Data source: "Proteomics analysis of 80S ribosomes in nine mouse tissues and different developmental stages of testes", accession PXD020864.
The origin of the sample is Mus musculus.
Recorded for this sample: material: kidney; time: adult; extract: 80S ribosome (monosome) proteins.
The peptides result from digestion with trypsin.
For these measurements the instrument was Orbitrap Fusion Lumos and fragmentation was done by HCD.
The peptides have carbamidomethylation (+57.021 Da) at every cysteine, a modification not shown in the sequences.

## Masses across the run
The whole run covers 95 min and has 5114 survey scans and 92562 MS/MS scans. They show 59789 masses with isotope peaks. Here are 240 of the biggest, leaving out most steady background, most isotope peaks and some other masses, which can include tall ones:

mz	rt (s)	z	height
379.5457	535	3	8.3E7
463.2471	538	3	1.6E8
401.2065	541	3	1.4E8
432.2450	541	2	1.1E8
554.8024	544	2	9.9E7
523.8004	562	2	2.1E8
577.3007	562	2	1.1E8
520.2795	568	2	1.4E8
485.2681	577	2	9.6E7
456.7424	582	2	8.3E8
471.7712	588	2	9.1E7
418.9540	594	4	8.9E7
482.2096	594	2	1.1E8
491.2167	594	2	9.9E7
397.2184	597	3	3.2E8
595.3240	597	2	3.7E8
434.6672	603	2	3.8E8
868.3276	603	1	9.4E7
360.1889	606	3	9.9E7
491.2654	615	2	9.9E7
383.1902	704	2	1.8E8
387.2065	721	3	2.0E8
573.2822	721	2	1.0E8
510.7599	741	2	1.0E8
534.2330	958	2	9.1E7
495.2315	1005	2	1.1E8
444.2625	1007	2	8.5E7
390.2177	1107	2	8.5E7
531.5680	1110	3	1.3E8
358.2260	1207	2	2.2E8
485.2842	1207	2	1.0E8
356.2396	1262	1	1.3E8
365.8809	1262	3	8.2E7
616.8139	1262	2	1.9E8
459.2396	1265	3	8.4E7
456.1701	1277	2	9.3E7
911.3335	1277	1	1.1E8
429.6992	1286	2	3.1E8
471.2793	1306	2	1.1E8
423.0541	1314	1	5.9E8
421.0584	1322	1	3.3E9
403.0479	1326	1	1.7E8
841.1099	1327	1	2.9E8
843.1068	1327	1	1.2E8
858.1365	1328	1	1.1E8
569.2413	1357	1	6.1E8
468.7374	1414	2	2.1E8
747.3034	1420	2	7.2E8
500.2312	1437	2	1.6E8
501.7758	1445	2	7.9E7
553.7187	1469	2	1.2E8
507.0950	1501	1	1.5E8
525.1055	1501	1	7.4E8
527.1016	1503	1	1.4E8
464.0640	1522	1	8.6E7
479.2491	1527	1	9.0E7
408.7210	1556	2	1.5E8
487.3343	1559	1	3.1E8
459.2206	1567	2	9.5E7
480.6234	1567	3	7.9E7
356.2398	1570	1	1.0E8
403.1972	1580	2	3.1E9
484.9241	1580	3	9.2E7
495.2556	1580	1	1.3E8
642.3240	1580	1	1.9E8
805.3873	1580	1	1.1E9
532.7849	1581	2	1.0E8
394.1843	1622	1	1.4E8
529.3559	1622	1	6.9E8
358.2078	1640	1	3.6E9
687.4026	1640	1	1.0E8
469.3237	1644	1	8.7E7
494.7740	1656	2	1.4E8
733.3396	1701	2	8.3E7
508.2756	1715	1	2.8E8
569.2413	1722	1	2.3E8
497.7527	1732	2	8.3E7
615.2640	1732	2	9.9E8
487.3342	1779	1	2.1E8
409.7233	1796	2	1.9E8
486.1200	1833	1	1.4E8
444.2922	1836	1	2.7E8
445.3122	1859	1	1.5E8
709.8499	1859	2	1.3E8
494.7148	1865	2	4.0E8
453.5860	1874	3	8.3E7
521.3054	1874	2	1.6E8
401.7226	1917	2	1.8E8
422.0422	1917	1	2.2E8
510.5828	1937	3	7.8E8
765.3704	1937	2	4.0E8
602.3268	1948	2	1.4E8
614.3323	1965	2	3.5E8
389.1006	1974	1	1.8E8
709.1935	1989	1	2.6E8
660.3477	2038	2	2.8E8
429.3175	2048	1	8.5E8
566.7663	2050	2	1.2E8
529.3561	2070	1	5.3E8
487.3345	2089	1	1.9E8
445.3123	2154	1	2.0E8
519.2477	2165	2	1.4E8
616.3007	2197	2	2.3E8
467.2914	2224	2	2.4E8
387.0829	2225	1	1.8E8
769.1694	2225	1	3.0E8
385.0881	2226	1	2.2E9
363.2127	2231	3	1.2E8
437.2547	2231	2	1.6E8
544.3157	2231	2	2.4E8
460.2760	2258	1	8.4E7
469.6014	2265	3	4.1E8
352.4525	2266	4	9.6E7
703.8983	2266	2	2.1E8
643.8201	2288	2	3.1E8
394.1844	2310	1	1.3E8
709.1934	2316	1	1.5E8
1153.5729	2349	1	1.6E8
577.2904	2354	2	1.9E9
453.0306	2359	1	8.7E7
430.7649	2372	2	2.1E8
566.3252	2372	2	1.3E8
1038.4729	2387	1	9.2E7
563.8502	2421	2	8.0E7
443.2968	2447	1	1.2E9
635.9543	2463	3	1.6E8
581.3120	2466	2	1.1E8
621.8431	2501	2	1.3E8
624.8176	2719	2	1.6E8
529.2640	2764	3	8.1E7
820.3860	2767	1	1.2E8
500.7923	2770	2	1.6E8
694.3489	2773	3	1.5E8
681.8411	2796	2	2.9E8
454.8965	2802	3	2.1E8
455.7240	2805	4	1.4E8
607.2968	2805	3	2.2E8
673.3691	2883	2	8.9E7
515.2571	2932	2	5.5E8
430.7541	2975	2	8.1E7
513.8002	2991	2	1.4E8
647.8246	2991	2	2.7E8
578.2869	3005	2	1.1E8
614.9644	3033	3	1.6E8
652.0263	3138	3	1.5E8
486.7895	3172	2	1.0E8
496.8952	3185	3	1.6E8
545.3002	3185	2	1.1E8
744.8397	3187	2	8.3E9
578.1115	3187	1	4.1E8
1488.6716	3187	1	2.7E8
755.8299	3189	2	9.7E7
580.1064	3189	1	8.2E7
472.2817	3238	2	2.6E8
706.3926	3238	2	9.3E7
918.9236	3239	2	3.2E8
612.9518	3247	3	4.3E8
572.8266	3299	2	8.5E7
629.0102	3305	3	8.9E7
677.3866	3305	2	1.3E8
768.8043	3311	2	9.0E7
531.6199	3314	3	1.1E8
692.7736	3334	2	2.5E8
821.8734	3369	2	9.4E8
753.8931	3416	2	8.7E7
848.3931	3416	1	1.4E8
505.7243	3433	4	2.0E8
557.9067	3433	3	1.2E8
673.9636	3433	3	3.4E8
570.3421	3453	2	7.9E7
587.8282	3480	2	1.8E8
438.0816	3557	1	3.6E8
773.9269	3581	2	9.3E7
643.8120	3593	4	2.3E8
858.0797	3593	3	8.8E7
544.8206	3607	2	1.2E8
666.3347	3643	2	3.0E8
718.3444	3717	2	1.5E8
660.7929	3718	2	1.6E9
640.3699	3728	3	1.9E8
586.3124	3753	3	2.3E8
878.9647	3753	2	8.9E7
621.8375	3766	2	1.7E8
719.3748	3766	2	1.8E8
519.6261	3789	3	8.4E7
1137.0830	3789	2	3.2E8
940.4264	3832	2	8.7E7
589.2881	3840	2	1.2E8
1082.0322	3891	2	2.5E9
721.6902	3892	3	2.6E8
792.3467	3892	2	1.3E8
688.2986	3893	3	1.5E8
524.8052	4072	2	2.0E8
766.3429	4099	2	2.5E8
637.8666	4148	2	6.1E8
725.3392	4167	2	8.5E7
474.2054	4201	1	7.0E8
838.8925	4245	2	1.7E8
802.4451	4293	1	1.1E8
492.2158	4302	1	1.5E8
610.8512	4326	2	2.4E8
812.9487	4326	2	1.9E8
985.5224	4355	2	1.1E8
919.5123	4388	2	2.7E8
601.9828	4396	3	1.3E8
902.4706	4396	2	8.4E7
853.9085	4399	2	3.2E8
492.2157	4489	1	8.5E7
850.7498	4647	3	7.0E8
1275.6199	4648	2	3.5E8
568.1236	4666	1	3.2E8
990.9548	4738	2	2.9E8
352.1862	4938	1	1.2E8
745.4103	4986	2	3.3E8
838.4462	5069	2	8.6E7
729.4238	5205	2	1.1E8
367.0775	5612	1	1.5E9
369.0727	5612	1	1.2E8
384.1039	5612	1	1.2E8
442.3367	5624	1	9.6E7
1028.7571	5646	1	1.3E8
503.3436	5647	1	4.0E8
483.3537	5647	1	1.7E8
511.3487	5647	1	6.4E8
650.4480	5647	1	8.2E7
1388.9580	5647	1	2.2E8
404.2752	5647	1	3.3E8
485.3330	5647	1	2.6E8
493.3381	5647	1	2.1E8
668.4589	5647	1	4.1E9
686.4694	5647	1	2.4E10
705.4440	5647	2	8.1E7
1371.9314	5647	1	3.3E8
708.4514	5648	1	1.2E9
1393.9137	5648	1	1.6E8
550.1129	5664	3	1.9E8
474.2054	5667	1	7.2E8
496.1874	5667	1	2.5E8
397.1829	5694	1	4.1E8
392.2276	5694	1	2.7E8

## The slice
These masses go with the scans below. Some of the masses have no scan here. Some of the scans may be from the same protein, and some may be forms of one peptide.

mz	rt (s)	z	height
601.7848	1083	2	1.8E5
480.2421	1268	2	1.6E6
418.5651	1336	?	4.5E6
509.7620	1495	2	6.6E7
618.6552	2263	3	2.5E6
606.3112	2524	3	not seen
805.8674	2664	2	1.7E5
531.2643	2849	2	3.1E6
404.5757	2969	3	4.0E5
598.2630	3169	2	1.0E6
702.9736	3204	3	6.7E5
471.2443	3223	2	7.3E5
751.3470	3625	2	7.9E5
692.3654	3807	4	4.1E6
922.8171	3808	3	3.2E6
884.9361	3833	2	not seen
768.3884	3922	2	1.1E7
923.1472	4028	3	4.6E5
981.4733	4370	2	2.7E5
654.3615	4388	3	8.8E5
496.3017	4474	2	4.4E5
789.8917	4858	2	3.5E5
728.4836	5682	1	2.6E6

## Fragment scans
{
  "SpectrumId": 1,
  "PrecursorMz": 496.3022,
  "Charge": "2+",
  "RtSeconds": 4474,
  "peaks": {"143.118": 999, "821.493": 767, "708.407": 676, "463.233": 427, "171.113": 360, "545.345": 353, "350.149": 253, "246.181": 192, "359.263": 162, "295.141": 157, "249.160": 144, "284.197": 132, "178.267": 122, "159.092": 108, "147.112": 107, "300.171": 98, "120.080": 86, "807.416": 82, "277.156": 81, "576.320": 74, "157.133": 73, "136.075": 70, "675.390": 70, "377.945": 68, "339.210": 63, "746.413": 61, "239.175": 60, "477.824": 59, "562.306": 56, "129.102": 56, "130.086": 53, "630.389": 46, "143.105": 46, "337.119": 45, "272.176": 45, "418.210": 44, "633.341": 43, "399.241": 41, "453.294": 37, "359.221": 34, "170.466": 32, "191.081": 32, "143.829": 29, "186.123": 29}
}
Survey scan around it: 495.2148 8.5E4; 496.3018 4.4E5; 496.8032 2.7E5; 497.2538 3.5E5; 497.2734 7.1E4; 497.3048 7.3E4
Fragment annotation: 129.102 -> y1-H2O; 130.086 -> y1-NH3; 136.075 -> imm Y; 143.118 -> a2; 147.112 -> y1; 159.092 -> imm W; 171.113 -> b2; 246.181 -> y2; 249.160 -> internal LY-CO; 272.176 -> internal WI-CO; 277.156 -> internal LY; 284.197 -> b3; 300.171 -> internal WI; 350.149 -> internal YW; 359.263 -> y3; 399.241 -> internal WIV; 463.233 -> internal LYW; 545.345 -> y4; 562.306 -> internal YWIV; 576.320 -> internal LLYW; 633.341 -> b5; 708.407 -> y5; 821.493 -> y6
Call: GLLYWIVK [0.99]

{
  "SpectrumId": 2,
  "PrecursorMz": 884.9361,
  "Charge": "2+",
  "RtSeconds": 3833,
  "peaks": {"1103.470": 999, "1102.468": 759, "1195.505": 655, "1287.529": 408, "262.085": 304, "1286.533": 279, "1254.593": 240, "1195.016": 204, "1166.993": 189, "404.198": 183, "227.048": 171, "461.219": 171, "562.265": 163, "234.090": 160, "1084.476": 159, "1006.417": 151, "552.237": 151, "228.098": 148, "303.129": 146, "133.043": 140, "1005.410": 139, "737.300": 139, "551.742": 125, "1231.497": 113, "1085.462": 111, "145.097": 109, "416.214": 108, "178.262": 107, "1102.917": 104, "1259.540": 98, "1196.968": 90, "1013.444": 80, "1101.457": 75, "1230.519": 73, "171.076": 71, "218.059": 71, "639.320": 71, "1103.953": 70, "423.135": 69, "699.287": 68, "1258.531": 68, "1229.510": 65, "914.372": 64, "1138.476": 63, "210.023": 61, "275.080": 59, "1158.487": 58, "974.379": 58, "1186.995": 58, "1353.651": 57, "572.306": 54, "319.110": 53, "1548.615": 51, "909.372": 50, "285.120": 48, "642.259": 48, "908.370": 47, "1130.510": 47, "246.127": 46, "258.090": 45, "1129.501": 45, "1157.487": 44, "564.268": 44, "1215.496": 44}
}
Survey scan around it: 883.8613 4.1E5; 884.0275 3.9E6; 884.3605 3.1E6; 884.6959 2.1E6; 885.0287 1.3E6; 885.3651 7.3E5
Fragment annotation: 133.043 -> imm C(cam); 228.098 -> b2-H2O; 285.120 -> b3-H2O; 303.129 -> b3; 416.214 -> b4; 572.306 -> b6; 639.320 -> y5; 914.372 -> y7; 1013.444 -> y8; 1084.476 -> y9; 1254.593 -> y11; 1353.651 -> y12
Call: (carb)-TTGLVGLAVCDTPHER [0.40]

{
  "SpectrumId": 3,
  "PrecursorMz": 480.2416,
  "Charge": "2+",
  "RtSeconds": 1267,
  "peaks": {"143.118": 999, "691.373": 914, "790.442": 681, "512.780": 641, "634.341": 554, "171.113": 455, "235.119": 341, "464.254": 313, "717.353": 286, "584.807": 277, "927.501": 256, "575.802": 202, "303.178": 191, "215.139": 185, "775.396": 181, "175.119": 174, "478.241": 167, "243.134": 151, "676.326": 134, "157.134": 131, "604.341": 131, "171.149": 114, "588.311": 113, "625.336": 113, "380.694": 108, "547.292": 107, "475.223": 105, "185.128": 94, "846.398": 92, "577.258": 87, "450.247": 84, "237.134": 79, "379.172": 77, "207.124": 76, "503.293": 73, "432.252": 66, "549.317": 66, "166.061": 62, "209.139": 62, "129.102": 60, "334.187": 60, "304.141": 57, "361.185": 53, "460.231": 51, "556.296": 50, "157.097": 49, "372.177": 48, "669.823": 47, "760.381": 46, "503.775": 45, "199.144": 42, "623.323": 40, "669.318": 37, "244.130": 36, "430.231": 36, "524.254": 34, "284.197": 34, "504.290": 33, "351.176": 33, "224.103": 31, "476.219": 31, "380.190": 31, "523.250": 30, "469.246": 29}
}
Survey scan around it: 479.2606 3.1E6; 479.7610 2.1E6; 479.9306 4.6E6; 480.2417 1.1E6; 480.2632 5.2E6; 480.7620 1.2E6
Fragment annotation: 175.119 -> y1; 215.139 -> a2; 243.134 -> b2; 303.178 -> y2; 372.177 -> b3; 475.223 -> y4; 588.311 -> y5; 717.353 -> y6; 846.398 -> y7
Call: LEELGDQR [0.90]

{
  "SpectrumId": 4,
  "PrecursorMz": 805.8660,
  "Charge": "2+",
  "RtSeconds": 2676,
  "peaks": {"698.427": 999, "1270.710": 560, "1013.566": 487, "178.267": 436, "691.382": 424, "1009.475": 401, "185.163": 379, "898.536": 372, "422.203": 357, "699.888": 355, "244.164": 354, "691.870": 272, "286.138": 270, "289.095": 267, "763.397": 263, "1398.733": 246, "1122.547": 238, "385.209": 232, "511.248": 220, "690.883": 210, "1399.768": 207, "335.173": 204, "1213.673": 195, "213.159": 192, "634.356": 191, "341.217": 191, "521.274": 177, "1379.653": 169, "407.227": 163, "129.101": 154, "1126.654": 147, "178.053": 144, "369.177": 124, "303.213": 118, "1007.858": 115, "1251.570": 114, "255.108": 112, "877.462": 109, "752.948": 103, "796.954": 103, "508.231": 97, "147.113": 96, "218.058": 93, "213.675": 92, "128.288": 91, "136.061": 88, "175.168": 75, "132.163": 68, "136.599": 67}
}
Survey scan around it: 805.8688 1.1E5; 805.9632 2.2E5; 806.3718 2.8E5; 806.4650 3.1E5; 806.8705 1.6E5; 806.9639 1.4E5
Fragment annotation: 129.101 -> y1-H2O; 147.113 -> y1; 244.164 -> y2; 289.095 -> b3; 407.227 -> y3; 1009.475 -> y9; 1122.547 -> y10; 1379.653 -> y13
Call: ACGAEIGCSNIAYPK [0.99]
Looks chimeric with: VIQGSLDSLPQAVRK (2+), giving 213.159 -> b2; 303.213 -> y2; 341.217 -> b3; 698.427 -> y6; 898.536 -> y8; 1013.566 -> y9; 1126.654 -> y10; 1270.710 -> y12

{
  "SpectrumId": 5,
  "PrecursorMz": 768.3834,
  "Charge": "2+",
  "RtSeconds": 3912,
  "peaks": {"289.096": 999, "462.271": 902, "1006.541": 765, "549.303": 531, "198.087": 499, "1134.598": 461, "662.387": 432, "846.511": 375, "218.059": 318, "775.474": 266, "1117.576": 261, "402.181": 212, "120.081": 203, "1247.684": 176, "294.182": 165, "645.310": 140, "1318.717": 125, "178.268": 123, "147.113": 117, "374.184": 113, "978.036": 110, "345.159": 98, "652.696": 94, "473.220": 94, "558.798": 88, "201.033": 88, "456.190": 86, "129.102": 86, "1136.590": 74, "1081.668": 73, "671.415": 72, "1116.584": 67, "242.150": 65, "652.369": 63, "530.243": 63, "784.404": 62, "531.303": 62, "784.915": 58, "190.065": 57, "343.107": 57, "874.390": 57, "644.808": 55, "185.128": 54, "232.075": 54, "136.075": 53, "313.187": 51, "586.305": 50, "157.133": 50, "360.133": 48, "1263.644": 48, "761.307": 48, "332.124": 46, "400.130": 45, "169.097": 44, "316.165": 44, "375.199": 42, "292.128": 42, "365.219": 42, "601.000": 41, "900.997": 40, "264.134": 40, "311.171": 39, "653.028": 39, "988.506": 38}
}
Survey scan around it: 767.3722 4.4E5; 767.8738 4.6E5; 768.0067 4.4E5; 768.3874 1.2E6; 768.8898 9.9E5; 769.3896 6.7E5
Fragment annotation: 120.081 -> imm F; 129.102 -> y1-H2O; 147.113 -> y1; 157.133 -> internal AL-CO; 169.097 -> internal PA; 185.128 -> internal AL; 190.065 -> a2; 218.059 -> b2; 232.075 -> internal CA; 242.150 -> internal LQ; 289.096 -> b3; 294.182 -> y2; 313.187 -> internal ALQ; 316.165 -> internal PAF; 345.159 -> internal CAL; 360.133 -> internal QCA; 365.219 -> y3; 374.184 -> a4; 402.181 -> b4; 462.271 -> y4; 473.220 -> internal CALQ; 530.243 -> b5; 549.303 -> y5; 558.798 -> y10-H2O 2+; 662.387 -> y6; 761.307 -> b7; 775.474 -> y7; 846.511 -> y8; 874.390 -> b8; 1006.541 -> y9; 1116.584 -> y10-H2O; 1117.576 -> y10-NH3; 1134.598 -> y10; 1247.684 -> y11; 1318.717 -> y12
Call: GCALQCAILSPAFK [0.90]

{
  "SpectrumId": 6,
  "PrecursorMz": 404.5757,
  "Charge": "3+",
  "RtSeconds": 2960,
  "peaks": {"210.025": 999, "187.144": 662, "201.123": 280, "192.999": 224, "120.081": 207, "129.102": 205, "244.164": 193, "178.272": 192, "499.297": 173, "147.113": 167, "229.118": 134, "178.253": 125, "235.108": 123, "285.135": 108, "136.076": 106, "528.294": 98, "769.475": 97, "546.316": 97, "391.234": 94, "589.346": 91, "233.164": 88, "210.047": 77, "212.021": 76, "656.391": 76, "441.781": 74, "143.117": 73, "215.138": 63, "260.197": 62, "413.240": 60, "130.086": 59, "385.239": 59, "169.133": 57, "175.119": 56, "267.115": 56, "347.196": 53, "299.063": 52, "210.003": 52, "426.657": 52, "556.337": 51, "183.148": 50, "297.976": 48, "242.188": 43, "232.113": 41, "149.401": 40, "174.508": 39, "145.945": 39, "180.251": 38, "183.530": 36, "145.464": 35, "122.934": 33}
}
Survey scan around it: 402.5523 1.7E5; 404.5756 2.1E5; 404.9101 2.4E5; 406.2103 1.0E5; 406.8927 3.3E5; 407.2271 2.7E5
Fragment annotation: 120.081 -> imm F; 129.102 -> y1-H2O; 130.086 -> y1-NH3; 147.113 -> y1; 187.144 -> a2; 215.138 -> b2; 244.164 -> y2; 385.239 -> y6 2+; 391.234 -> y3; 441.781 -> y7 2+; 499.297 -> y8 2+; 528.294 -> y4; 556.337 -> b5; 656.391 -> y5; 769.475 -> y6
Call: TLDILKHFPK [0.99]

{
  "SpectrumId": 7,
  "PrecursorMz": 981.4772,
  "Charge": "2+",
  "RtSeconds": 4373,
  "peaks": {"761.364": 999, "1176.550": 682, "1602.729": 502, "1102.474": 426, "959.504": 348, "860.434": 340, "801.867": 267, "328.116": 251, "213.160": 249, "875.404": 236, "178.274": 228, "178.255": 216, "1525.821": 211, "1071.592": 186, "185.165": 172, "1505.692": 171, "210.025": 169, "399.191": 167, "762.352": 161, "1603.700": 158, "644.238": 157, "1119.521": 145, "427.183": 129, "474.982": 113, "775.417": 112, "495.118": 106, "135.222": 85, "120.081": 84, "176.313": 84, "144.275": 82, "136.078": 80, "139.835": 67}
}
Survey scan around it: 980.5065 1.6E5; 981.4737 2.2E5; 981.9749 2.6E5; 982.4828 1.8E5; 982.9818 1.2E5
Fragment annotation: 120.081 -> imm F; 185.165 -> a2; 213.160 -> b2; 328.116 -> internal PDD; 427.183 -> internal PDDV; 644.238 -> internal PDDVGC; 761.364 -> y6; 801.867 -> y14 2+; 860.434 -> y7; 875.404 -> y15 2+; 959.504 -> y8; 1119.521 -> y9; 1176.550 -> y10; 1505.692 -> y13; 1602.729 -> y14
Call: VLFPDDVGCVVPSECLR [0.99]

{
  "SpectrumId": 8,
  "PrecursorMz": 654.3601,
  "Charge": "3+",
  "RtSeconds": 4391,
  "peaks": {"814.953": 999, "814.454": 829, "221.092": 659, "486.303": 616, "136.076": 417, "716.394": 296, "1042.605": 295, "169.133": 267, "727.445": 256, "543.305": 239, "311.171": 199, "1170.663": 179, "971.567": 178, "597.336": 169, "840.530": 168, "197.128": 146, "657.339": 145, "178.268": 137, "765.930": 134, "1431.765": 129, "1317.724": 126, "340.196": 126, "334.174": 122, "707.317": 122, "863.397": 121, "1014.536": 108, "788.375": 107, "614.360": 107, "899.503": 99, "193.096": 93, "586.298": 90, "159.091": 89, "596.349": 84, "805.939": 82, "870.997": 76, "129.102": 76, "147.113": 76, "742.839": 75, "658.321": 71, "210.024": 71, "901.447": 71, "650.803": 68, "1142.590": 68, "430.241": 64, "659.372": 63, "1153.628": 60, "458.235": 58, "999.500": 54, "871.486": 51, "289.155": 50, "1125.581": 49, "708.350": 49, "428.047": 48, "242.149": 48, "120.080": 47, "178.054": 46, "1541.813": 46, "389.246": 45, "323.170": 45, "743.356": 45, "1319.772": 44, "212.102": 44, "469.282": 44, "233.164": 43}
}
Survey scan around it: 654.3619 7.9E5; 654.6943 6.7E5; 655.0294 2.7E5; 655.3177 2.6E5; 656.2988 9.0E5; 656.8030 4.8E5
Fragment annotation: 120.080 -> imm F; 129.102 -> y1-H2O; 136.076 -> imm Y; 147.113 -> y1; 169.133 -> internal PV-CO; 193.096 -> a2; 197.128 -> internal PV; 212.102 -> internal PN; 221.092 -> b2; 242.149 -> internal LQ; 311.171 -> internal PVN; 334.174 -> b3; 340.196 -> internal PNK; 389.246 -> y3; 469.282 -> y4-NH3; 486.303 -> y4; 543.305 -> y14 3+; 586.298 -> internal PVNFQ; 597.336 -> y5-NH3; 614.360 -> y5; 657.339 -> internal PVNFQA; 659.372 -> y11 2+; 716.394 -> y12 2+; 727.445 -> y6; 765.930 -> y13 2+; 805.939 -> y14-NH3 2+; 814.454 -> y14 2+; 814.953 -> y14 2+ iso1; 840.530 -> y7; 870.997 -> y15 2+; 899.503 -> y16 2+; 901.447 -> b8-H2O; 971.567 -> y8; 1042.605 -> y9; 1153.628 -> y10-NH3; 1170.663 -> y10; 1317.724 -> y11; 1431.765 -> y12
Call: YGLPVNFQAMLLQPNKK [0.99]

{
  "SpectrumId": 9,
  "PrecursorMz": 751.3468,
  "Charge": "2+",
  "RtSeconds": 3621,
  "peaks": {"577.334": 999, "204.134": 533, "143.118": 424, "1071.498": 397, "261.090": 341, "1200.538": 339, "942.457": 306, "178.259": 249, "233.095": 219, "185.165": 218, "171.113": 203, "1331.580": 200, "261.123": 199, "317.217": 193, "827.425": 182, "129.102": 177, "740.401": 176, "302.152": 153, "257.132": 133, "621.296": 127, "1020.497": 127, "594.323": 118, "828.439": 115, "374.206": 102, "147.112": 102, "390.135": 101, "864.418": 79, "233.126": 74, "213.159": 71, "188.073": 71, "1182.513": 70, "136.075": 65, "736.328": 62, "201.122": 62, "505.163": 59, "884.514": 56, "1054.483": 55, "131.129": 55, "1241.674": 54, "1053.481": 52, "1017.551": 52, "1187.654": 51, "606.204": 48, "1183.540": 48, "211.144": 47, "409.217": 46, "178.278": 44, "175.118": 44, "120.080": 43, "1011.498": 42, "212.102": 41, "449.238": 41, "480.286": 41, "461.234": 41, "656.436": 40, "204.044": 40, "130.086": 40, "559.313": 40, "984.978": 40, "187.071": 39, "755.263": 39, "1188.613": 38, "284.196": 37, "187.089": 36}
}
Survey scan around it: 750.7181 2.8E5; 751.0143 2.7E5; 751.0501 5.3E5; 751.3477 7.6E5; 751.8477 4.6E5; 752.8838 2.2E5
Fragment annotation: 129.102 -> y1-H2O; 130.086 -> y1-NH3; 136.075 -> imm Y; 143.118 -> a2; 147.112 -> y1; 171.113 -> b2; 204.134 -> y2; 233.095 -> internal ME-CO; 261.090 -> internal ME; 261.123 -> internal YP; 302.152 -> b3; 317.217 -> y3; 374.206 -> internal PYI; 390.135 -> internal MEE; 480.286 -> y4; 505.163 -> internal MEED; 577.334 -> y5; 740.401 -> y6; 827.425 -> y7; 942.457 -> y8; 1053.481 -> y9-H2O; 1054.483 -> y9-NH3; 1071.498 -> y9; 1200.538 -> y10; 1331.580 -> y11
Call: GIMEEDSYPYIGK [0.99]

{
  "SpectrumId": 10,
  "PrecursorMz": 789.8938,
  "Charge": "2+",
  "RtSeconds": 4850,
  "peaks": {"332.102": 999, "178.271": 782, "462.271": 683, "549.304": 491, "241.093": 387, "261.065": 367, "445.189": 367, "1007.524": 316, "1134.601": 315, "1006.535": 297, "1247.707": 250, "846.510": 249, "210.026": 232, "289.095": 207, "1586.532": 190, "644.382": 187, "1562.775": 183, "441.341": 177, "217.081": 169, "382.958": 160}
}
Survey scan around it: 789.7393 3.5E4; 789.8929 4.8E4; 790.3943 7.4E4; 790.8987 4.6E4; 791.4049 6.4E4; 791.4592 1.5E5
Against scan 5, this peptide measures about 43.02 Da heavier. The peaks in common include scan 5's y4, y5, y8, y9 and y10.
Fragment annotation: 261.065 -> b2; 289.095 -> internal QC; 332.102 -> b3; 445.189 -> b4; 462.271 -> y4; 549.304 -> y5; 644.382 -> y6-H2O; 846.510 -> y8; 1006.535 -> y9; 1134.601 -> y10
Call: (carb)-GCALQCAILSPAFK [0.90]

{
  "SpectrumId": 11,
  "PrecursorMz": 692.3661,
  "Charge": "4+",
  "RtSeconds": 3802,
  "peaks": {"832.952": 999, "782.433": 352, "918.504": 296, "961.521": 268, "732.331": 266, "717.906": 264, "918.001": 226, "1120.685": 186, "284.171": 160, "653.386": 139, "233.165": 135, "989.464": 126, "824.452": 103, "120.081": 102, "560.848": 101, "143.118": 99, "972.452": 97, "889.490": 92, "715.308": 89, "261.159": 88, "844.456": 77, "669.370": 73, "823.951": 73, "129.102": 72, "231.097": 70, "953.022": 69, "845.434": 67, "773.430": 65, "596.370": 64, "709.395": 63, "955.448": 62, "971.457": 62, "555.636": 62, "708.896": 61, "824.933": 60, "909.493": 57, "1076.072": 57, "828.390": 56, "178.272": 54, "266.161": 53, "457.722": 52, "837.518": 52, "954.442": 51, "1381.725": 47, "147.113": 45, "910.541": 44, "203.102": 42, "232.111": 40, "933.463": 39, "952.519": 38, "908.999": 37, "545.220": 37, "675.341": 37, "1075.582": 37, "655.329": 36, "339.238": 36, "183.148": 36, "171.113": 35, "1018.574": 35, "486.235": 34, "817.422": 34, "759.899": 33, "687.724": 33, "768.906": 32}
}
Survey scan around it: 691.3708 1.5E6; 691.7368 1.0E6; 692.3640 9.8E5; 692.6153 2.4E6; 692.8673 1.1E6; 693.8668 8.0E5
Fragment annotation: 120.081 -> imm F; 129.102 -> y1-H2O; 143.118 -> internal GI-CO; 147.113 -> y1; 171.113 -> internal GI; 203.102 -> internal TE-CO; 231.097 -> internal TE; 233.165 -> a2; 261.159 -> b2; 266.161 -> y2-H2O; 284.171 -> y2; 339.238 -> internal PLK; 555.636 -> y15 3+; 560.848 -> y10 2+; 596.370 -> y11 2+; 653.386 -> y12 2+; 669.370 -> y6; 708.896 -> y13-H2O 2+; 709.395 -> y13-NH3 2+; 715.308 -> b7-NH3; 717.906 -> y13 2+; 732.331 -> b7; 773.430 -> y14-H2O 2+; 782.433 -> y14 2+; 823.951 -> y15-H2O 2+; 824.452 -> y15-H2O 2+ iso1; 828.390 -> b8-NH3; 832.952 -> y15 2+; 889.490 -> y16 2+; 908.999 -> y17-H2O 2+; 909.493 -> y17-NH3 2+; 910.541 -> y8; 918.001 -> y17 2+; 918.504 -> y17 2+ iso1; 952.519 -> y18-H2O 2+; 953.022 -> y18-H2O 2+ iso1; 961.521 -> y18 2+; 971.457 -> b10-H2O; 972.452 -> b10-NH3; 989.464 -> b10; 1075.582 -> y20 2+; 1120.685 -> y10
Call: IFNNGADLSGITEENAPLKLSQAVHK [0.99]

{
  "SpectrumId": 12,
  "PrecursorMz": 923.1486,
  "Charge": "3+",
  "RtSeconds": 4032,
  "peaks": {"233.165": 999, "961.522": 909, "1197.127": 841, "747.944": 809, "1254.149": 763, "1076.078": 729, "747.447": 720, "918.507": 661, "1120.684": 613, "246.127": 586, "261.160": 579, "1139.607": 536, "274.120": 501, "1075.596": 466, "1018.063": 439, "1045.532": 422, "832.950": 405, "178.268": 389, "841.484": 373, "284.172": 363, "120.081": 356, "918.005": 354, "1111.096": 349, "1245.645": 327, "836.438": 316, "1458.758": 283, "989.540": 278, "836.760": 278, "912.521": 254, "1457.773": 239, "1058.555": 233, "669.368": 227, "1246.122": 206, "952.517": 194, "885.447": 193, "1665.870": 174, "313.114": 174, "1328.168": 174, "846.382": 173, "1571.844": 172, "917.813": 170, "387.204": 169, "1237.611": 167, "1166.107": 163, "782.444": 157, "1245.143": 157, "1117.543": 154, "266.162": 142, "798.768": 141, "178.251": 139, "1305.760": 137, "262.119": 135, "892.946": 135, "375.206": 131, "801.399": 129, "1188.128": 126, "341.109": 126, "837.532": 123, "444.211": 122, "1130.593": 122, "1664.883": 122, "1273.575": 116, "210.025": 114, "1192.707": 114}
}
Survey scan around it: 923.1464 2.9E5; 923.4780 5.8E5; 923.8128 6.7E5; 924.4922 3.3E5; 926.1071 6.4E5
Against scan 11, this peptide measures about 0.99 Da heavier. Recurring here: scan 11's b2, y2, y6, y10, y15 2+, y17 2+ and y18 2+.
Fragment annotation: 120.081 -> imm F; 233.165 -> a2; 261.160 -> b2; 262.119 -> internal FN; 266.162 -> y2-H2O; 284.172 -> y2; 375.206 -> b3; 669.368 -> y6; 832.950 -> y15 2+; 885.447 -> y25 3+; 918.005 -> y17 2+; 918.507 -> y17 2+ iso1; 952.517 -> y18-H2O 2+; 961.522 -> y18 2+; 1018.063 -> y19 2+; 1111.096 -> y21 2+; 1120.684 -> y10; 1130.593 -> y22-H2O 2+; 1139.607 -> y22 2+; 1197.127 -> y23 2+; 1245.143 -> y24-H2O 2+; 1245.645 -> y24-H2O 2+ iso1; 1254.149 -> y24 2+; 1305.760 -> y12
Call: IFNN(deam)GADLSGITEENAPLKLSQAVHK [0.95]

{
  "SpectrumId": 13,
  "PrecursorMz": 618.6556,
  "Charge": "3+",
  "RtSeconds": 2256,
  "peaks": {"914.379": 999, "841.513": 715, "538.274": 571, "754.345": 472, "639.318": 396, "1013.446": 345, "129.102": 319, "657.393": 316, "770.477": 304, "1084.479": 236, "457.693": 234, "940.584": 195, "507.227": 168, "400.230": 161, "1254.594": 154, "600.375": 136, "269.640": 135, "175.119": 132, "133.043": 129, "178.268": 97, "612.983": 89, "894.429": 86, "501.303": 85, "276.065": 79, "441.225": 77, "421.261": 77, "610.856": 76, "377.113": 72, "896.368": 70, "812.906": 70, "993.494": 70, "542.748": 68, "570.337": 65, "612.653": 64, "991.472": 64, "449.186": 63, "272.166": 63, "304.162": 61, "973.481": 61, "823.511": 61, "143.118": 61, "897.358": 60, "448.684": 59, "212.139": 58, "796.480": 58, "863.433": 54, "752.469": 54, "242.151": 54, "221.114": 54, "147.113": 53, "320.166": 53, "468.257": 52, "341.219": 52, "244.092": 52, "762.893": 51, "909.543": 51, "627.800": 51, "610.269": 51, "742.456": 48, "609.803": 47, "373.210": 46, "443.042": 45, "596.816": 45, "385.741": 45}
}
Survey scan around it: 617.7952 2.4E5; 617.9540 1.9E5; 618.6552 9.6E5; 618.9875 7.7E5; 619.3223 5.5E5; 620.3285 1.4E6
Fragment annotation: 133.043 -> imm C(cam); 175.119 -> y1; 212.139 -> b2-H2O; 221.114 -> y3 2+; 242.151 -> b5-H2O 2+; 269.640 -> y4 2+; 276.065 -> internal CD; 304.162 -> y2; 320.166 -> y5 2+; 341.219 -> internal VGLA; 373.210 -> internal TTGL; 377.113 -> internal CDT; 385.741 -> b8 2+; 421.261 -> b9 2+; 441.225 -> y3; 448.684 -> y7-H2O 2+; 449.186 -> y7-H2O 2+ iso1; 457.693 -> y7 2+; 501.303 -> b5; 507.227 -> y8 2+; 538.274 -> y4; 542.748 -> y9 2+; 600.375 -> b6; 612.653 -> precursor-H2O 3+; 612.983 -> precursor-NH3 3+; 627.800 -> y11 2+; 639.318 -> y5; 657.393 -> b7; 752.469 -> b8-H2O; 754.345 -> y6; 770.477 -> b8; 812.906 -> y15 2+; 823.511 -> b9-H2O; 841.513 -> b9; 863.433 -> y16 2+; 896.368 -> y7-H2O; 897.358 -> y7-NH3; 914.379 -> y7; 940.584 -> b10; 1013.446 -> y8; 1084.479 -> y9; 1254.594 -> y11
Call: KTTGLVGLAVCDTPHER [0.99]

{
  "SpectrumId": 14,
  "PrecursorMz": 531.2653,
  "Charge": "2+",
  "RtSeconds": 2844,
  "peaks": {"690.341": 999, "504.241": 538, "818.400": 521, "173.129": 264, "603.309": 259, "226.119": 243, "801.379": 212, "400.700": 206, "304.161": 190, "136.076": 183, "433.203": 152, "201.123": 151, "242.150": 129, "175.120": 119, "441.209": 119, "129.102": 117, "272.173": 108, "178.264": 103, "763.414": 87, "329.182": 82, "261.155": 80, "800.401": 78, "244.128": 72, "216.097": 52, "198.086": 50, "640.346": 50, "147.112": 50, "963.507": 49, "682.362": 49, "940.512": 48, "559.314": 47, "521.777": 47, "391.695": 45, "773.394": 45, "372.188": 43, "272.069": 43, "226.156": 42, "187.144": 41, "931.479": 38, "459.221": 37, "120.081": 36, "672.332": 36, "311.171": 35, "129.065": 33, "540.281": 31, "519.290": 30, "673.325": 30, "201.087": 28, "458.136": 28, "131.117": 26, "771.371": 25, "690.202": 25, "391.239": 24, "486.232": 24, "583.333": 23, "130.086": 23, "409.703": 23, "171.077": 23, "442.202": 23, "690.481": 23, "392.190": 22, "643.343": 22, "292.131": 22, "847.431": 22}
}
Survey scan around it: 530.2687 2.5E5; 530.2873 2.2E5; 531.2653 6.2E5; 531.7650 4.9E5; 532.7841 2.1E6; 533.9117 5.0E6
Fragment annotation: 175.120 -> y1; 198.086 -> internal QS-H2O; 201.087 -> internal AE; 216.097 -> internal QS; 226.119 -> b2-H2O; 242.150 -> internal LQ; 244.128 -> b2; 304.161 -> y2; 311.171 -> internal LQS-H2O; 329.182 -> internal LQS; 372.188 -> b3; 400.700 -> y7-H2O 2+; 409.703 -> y7 2+; 433.203 -> y3; 441.209 -> b4-H2O; 459.221 -> b4; 486.232 -> y4-H2O; 504.241 -> y4; 540.281 -> b5-H2O; 603.309 -> y5; 672.332 -> y6-H2O; 690.341 -> y6; 801.379 -> y7-NH3; 818.400 -> y7; 931.479 -> y8
Call: (carb)-SLQSVAEER [0.90]

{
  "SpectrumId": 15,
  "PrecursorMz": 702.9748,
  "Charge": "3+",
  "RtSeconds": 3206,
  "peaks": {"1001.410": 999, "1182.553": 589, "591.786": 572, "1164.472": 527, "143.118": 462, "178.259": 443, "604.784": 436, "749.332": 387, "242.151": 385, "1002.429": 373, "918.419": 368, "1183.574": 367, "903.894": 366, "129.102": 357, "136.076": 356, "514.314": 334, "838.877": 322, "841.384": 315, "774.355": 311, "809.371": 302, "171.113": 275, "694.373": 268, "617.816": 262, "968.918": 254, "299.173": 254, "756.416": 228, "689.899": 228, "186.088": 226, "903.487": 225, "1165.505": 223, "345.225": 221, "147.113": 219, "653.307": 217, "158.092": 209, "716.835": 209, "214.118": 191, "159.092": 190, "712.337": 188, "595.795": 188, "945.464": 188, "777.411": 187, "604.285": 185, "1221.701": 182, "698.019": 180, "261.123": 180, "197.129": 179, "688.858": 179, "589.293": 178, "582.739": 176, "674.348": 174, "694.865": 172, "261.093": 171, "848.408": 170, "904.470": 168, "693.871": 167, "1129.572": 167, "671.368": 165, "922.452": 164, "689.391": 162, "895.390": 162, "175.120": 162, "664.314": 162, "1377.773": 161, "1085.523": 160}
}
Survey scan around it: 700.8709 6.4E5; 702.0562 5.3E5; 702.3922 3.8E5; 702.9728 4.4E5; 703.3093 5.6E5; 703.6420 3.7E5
Relative to scan 9, the neutral mass is about 605.22 Da heavier. Shared peaks include that scan's b2. Shifted by that mass: that scan's y2 to 809.371 (y7 here), y3 to 922.452 (y8 here), y4 to 1085.523 (y9 here), y5 to 1182.553 (y10 here).
Fragment annotation: 136.076 -> imm Y; 143.118 -> a2; 158.092 -> y1-NH3; 171.113 -> b2; 175.120 -> y1; 591.786 -> y10 2+; 664.314 -> y11-H2O 2+; 716.835 -> y12 2+; 774.355 -> y13 2+; 809.371 -> y7; 838.877 -> y14 2+; 922.452 -> y8; 968.918 -> y16 2+; 1085.523 -> y9; 1182.553 -> y10
Call: GIMEEDSYPYIGKDSSCR [0.99]

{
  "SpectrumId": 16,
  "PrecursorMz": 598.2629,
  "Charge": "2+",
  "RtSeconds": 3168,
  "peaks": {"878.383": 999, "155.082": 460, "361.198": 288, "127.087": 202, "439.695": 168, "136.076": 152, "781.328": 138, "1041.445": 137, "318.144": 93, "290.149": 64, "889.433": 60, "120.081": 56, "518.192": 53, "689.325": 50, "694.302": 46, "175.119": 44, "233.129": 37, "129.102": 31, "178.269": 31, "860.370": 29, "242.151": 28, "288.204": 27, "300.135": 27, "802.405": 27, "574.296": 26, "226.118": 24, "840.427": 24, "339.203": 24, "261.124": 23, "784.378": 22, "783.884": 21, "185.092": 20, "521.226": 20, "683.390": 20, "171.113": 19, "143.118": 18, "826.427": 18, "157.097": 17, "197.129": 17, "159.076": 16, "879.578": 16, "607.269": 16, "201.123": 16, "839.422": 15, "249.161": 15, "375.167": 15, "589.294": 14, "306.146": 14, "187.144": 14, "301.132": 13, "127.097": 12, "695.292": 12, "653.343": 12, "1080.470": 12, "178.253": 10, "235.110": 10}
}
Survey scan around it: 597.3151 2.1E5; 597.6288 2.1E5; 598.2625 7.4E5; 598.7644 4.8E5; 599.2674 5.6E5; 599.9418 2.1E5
Fragment annotation: 127.087 -> a2; 136.076 -> imm Y; 155.082 -> b2; 157.097 -> internal PS-CO; 175.119 -> y1; 185.092 -> internal PS; 233.129 -> internal PY-CO; 261.124 -> internal PY; 290.149 -> a3; 300.135 -> b3-H2O; 318.144 -> b3; 361.198 -> y2; 439.695 -> y7 2+; 518.192 -> internal PSSMD; 521.226 -> y8 2+; 607.269 -> y4; 694.302 -> y5; 781.328 -> y6; 860.370 -> y7-H2O; 878.383 -> y7; 1041.445 -> y8
Call: GPYPSSMDWR [0.99]

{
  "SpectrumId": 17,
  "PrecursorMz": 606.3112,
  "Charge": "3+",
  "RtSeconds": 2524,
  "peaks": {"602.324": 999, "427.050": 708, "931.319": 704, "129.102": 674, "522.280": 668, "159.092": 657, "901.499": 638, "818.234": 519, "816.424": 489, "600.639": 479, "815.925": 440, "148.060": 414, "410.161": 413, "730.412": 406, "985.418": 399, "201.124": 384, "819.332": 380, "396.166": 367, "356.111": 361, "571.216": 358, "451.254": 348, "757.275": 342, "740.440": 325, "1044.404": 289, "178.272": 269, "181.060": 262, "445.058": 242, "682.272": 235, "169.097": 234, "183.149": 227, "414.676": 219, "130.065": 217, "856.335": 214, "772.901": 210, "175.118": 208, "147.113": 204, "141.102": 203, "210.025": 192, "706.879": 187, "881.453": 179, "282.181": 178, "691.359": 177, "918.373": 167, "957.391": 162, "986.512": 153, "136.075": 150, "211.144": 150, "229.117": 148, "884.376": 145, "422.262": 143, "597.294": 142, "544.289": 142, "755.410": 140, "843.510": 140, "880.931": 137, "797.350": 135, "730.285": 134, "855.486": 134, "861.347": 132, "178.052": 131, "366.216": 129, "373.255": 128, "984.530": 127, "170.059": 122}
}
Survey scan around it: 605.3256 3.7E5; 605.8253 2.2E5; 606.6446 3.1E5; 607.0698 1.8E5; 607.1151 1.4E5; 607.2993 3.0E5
Fragment annotation: 159.092 -> imm W; 175.118 -> y1; 373.255 -> y3; 422.262 -> y8 2+; 544.289 -> y15 3+; 600.639 -> precursor-NH3 3+; 602.324 -> y6; 730.412 -> y7; 815.925 -> y15 2+; 816.424 -> y15 2+ iso1; 843.510 -> y8; 861.347 -> b7; 957.391 -> b8-NH3
Call: WSDNKDDILKGGDVVR [0.90]

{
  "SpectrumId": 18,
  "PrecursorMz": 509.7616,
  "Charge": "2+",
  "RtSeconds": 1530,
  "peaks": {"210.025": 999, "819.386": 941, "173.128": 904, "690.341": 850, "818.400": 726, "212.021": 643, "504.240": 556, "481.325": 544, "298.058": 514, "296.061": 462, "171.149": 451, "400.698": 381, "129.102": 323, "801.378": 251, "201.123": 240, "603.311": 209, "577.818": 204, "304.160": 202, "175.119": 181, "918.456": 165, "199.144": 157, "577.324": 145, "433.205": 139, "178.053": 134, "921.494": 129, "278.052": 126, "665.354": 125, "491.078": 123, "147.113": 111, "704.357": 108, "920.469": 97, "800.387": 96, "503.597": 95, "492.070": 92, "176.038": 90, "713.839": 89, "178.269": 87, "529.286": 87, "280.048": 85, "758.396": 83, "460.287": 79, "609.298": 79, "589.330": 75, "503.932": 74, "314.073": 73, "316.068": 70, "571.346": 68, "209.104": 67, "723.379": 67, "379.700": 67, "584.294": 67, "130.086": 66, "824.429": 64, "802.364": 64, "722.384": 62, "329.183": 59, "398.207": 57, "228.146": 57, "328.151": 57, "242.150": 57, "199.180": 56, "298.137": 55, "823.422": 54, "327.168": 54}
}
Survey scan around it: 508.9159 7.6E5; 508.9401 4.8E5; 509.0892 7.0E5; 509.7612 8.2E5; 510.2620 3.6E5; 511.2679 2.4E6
Relative to scan 14, this peptide measures about 43.01 Da lighter. The peaks in common include that scan's y1, y2, y3, y4, y5, y6 and y7. Moved by the same mass: that scan's b2 to 201.123, b3 to 329.183.
Fragment annotation: 173.128 -> a2; 175.119 -> y1; 201.123 -> b2; 304.160 -> y2; 329.183 -> b3; 398.207 -> b4-H2O; 400.698 -> y7-H2O 2+; 433.205 -> y3; 504.240 -> y4; 603.311 -> y5; 690.341 -> y6; 800.387 -> y7-H2O; 801.378 -> y7-NH3; 818.400 -> y7
Call: SLQSVAEER [0.99]

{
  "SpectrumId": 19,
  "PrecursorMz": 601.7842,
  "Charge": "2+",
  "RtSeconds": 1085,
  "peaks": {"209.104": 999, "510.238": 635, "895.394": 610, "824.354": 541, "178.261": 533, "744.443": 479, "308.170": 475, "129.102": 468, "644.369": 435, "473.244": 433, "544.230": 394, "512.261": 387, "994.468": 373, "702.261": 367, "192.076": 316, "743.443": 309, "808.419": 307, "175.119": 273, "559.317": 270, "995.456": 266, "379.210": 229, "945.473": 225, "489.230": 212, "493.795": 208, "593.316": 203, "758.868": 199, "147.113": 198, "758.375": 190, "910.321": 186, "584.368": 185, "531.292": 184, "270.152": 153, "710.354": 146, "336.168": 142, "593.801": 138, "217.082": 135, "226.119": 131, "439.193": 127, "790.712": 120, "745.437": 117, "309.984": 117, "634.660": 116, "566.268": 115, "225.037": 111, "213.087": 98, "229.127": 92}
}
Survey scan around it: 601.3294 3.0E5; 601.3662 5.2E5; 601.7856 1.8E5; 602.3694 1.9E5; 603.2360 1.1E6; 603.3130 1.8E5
Fragment annotation: 129.102 -> y1-H2O; 147.113 -> y1; 209.104 -> b2; 308.170 -> b3; 379.210 -> b4; 439.193 -> y8-H2O 2+; 489.230 -> y9-NH3 2+; 566.268 -> y10 2+; 824.354 -> y7; 895.394 -> y8; 994.468 -> y9
Call: AHVAPCFDASK [0.99]

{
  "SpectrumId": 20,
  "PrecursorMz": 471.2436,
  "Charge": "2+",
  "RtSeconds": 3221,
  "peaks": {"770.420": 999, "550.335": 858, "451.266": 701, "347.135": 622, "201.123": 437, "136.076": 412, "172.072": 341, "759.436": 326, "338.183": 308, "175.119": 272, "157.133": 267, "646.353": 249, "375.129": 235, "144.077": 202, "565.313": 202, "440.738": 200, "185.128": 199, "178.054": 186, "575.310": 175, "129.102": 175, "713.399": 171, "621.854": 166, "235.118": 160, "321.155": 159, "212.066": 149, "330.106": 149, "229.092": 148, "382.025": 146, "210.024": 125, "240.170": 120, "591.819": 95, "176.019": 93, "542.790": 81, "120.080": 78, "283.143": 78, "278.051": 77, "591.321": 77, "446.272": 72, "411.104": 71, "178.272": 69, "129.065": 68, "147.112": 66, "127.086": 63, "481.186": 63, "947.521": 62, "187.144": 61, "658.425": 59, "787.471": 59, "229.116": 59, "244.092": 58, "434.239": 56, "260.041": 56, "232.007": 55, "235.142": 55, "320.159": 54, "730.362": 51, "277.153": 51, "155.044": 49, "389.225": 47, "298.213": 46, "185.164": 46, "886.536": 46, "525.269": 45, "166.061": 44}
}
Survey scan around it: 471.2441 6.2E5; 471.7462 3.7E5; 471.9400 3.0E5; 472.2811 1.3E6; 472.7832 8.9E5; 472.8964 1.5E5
Fragment annotation: 136.076 -> imm Y; 144.077 -> a1; 172.072 -> b1; 175.119 -> y1; 212.066 -> b2-NH3; 229.092 -> b2; 277.153 -> internal IY; 320.159 -> internal GYV; 321.155 -> y2-NH3; 338.183 -> y2; 375.129 -> b3-NH3; 434.239 -> y3-NH3; 451.266 -> y3; 550.335 -> y4; 713.399 -> y5; 770.420 -> y6
Call: (carb)-QGYVIYR [0.85]

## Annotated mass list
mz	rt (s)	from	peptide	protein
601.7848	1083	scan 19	AHVAPCFDASK	Flna
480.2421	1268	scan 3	LEELGDQR	Itpr1
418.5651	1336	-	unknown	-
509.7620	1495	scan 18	SLQSVAEER	Rpl15
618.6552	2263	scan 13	KTTGLVGLAVCDTPHER	Ndufa5
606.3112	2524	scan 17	WSDNKDDILKGGDVVR	Itpr1
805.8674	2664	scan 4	ACGAEIGCSNIAYPK	Slc5a10
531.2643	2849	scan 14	(carb)-SLQSVAEER	Rpl15
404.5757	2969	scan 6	TLDILKHFPK	Ndufa5
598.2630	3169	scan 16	GPYPSSMDWR	Ctsh
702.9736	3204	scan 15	GIMEEDSYPYIGKDSSCR	Ctsh
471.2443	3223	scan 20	(carb)-QGYVIYR	Rpl15
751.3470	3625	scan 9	GIMEEDSYPYIGK	Ctsh
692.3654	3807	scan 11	IFNNGADLSGITEENAPLKLSQAVHK	Serpina1a (or a close relative)
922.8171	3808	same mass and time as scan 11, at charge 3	IFNNGADLSGITEENAPLKLSQAVHK	Serpina1a (or a close relative)
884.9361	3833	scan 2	(carb)-TTGLVGLAVCDTPHER (only a guess)	Ndufa5, if the peptide is right
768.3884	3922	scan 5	GCALQCAILSPAFK	Hspa4 (or a close relative)
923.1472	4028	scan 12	IFNN(deam)GADLSGITEENAPLKLSQAVHK	Serpina1a (or a close relative)
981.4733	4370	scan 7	VLFPDDVGCVVPSECLR	Slc5a10
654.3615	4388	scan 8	YGLPVNFQAMLLQPNKK	Atp6v1c1
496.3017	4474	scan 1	GLLYWIVK	Ctsh
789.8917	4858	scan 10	(carb)-GCALQCAILSPAFK	Hspa4 (or a close relative)
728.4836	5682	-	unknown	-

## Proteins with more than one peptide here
- Scans 1, 9, 15 and 16: 4 peptides of Pro-cathepsin H (Ctsh, P49935). These scans cover residues 112-121, 196-213 and 291-298 of its 333 residues.
- Scans 3 and 17: 2 peptides of Inositol 1,4,5-trisphosphate-gated calcium channel ITPR1 (Itpr1, P11881). These scans cover residues 226-241 and 538-545 of its 2749 residues.
- Scans 4 and 7: 2 peptides of Sodium/mannose cotransporter SLC5A10 (Slc5a10, Q5SWY8). These scans cover residues 324-355 of its 596 residues.
- Scans 6 and 13: 2 peptides of NADH dehydrogenase [ubiquinone] 1 alpha subcomplex subunit 5 (Ndufa5, Q9CPP6). These scans cover residues 7-23 and 31-40 of its 116 residues. Scan 2 may belong here too.
- Scans 14, 18 and 20: 2 peptides of Large ribosomal subunit protein eL15 (Rpl15, Q9CZM2). These scans cover residues 57-63 and 97-105 of its 204 residues.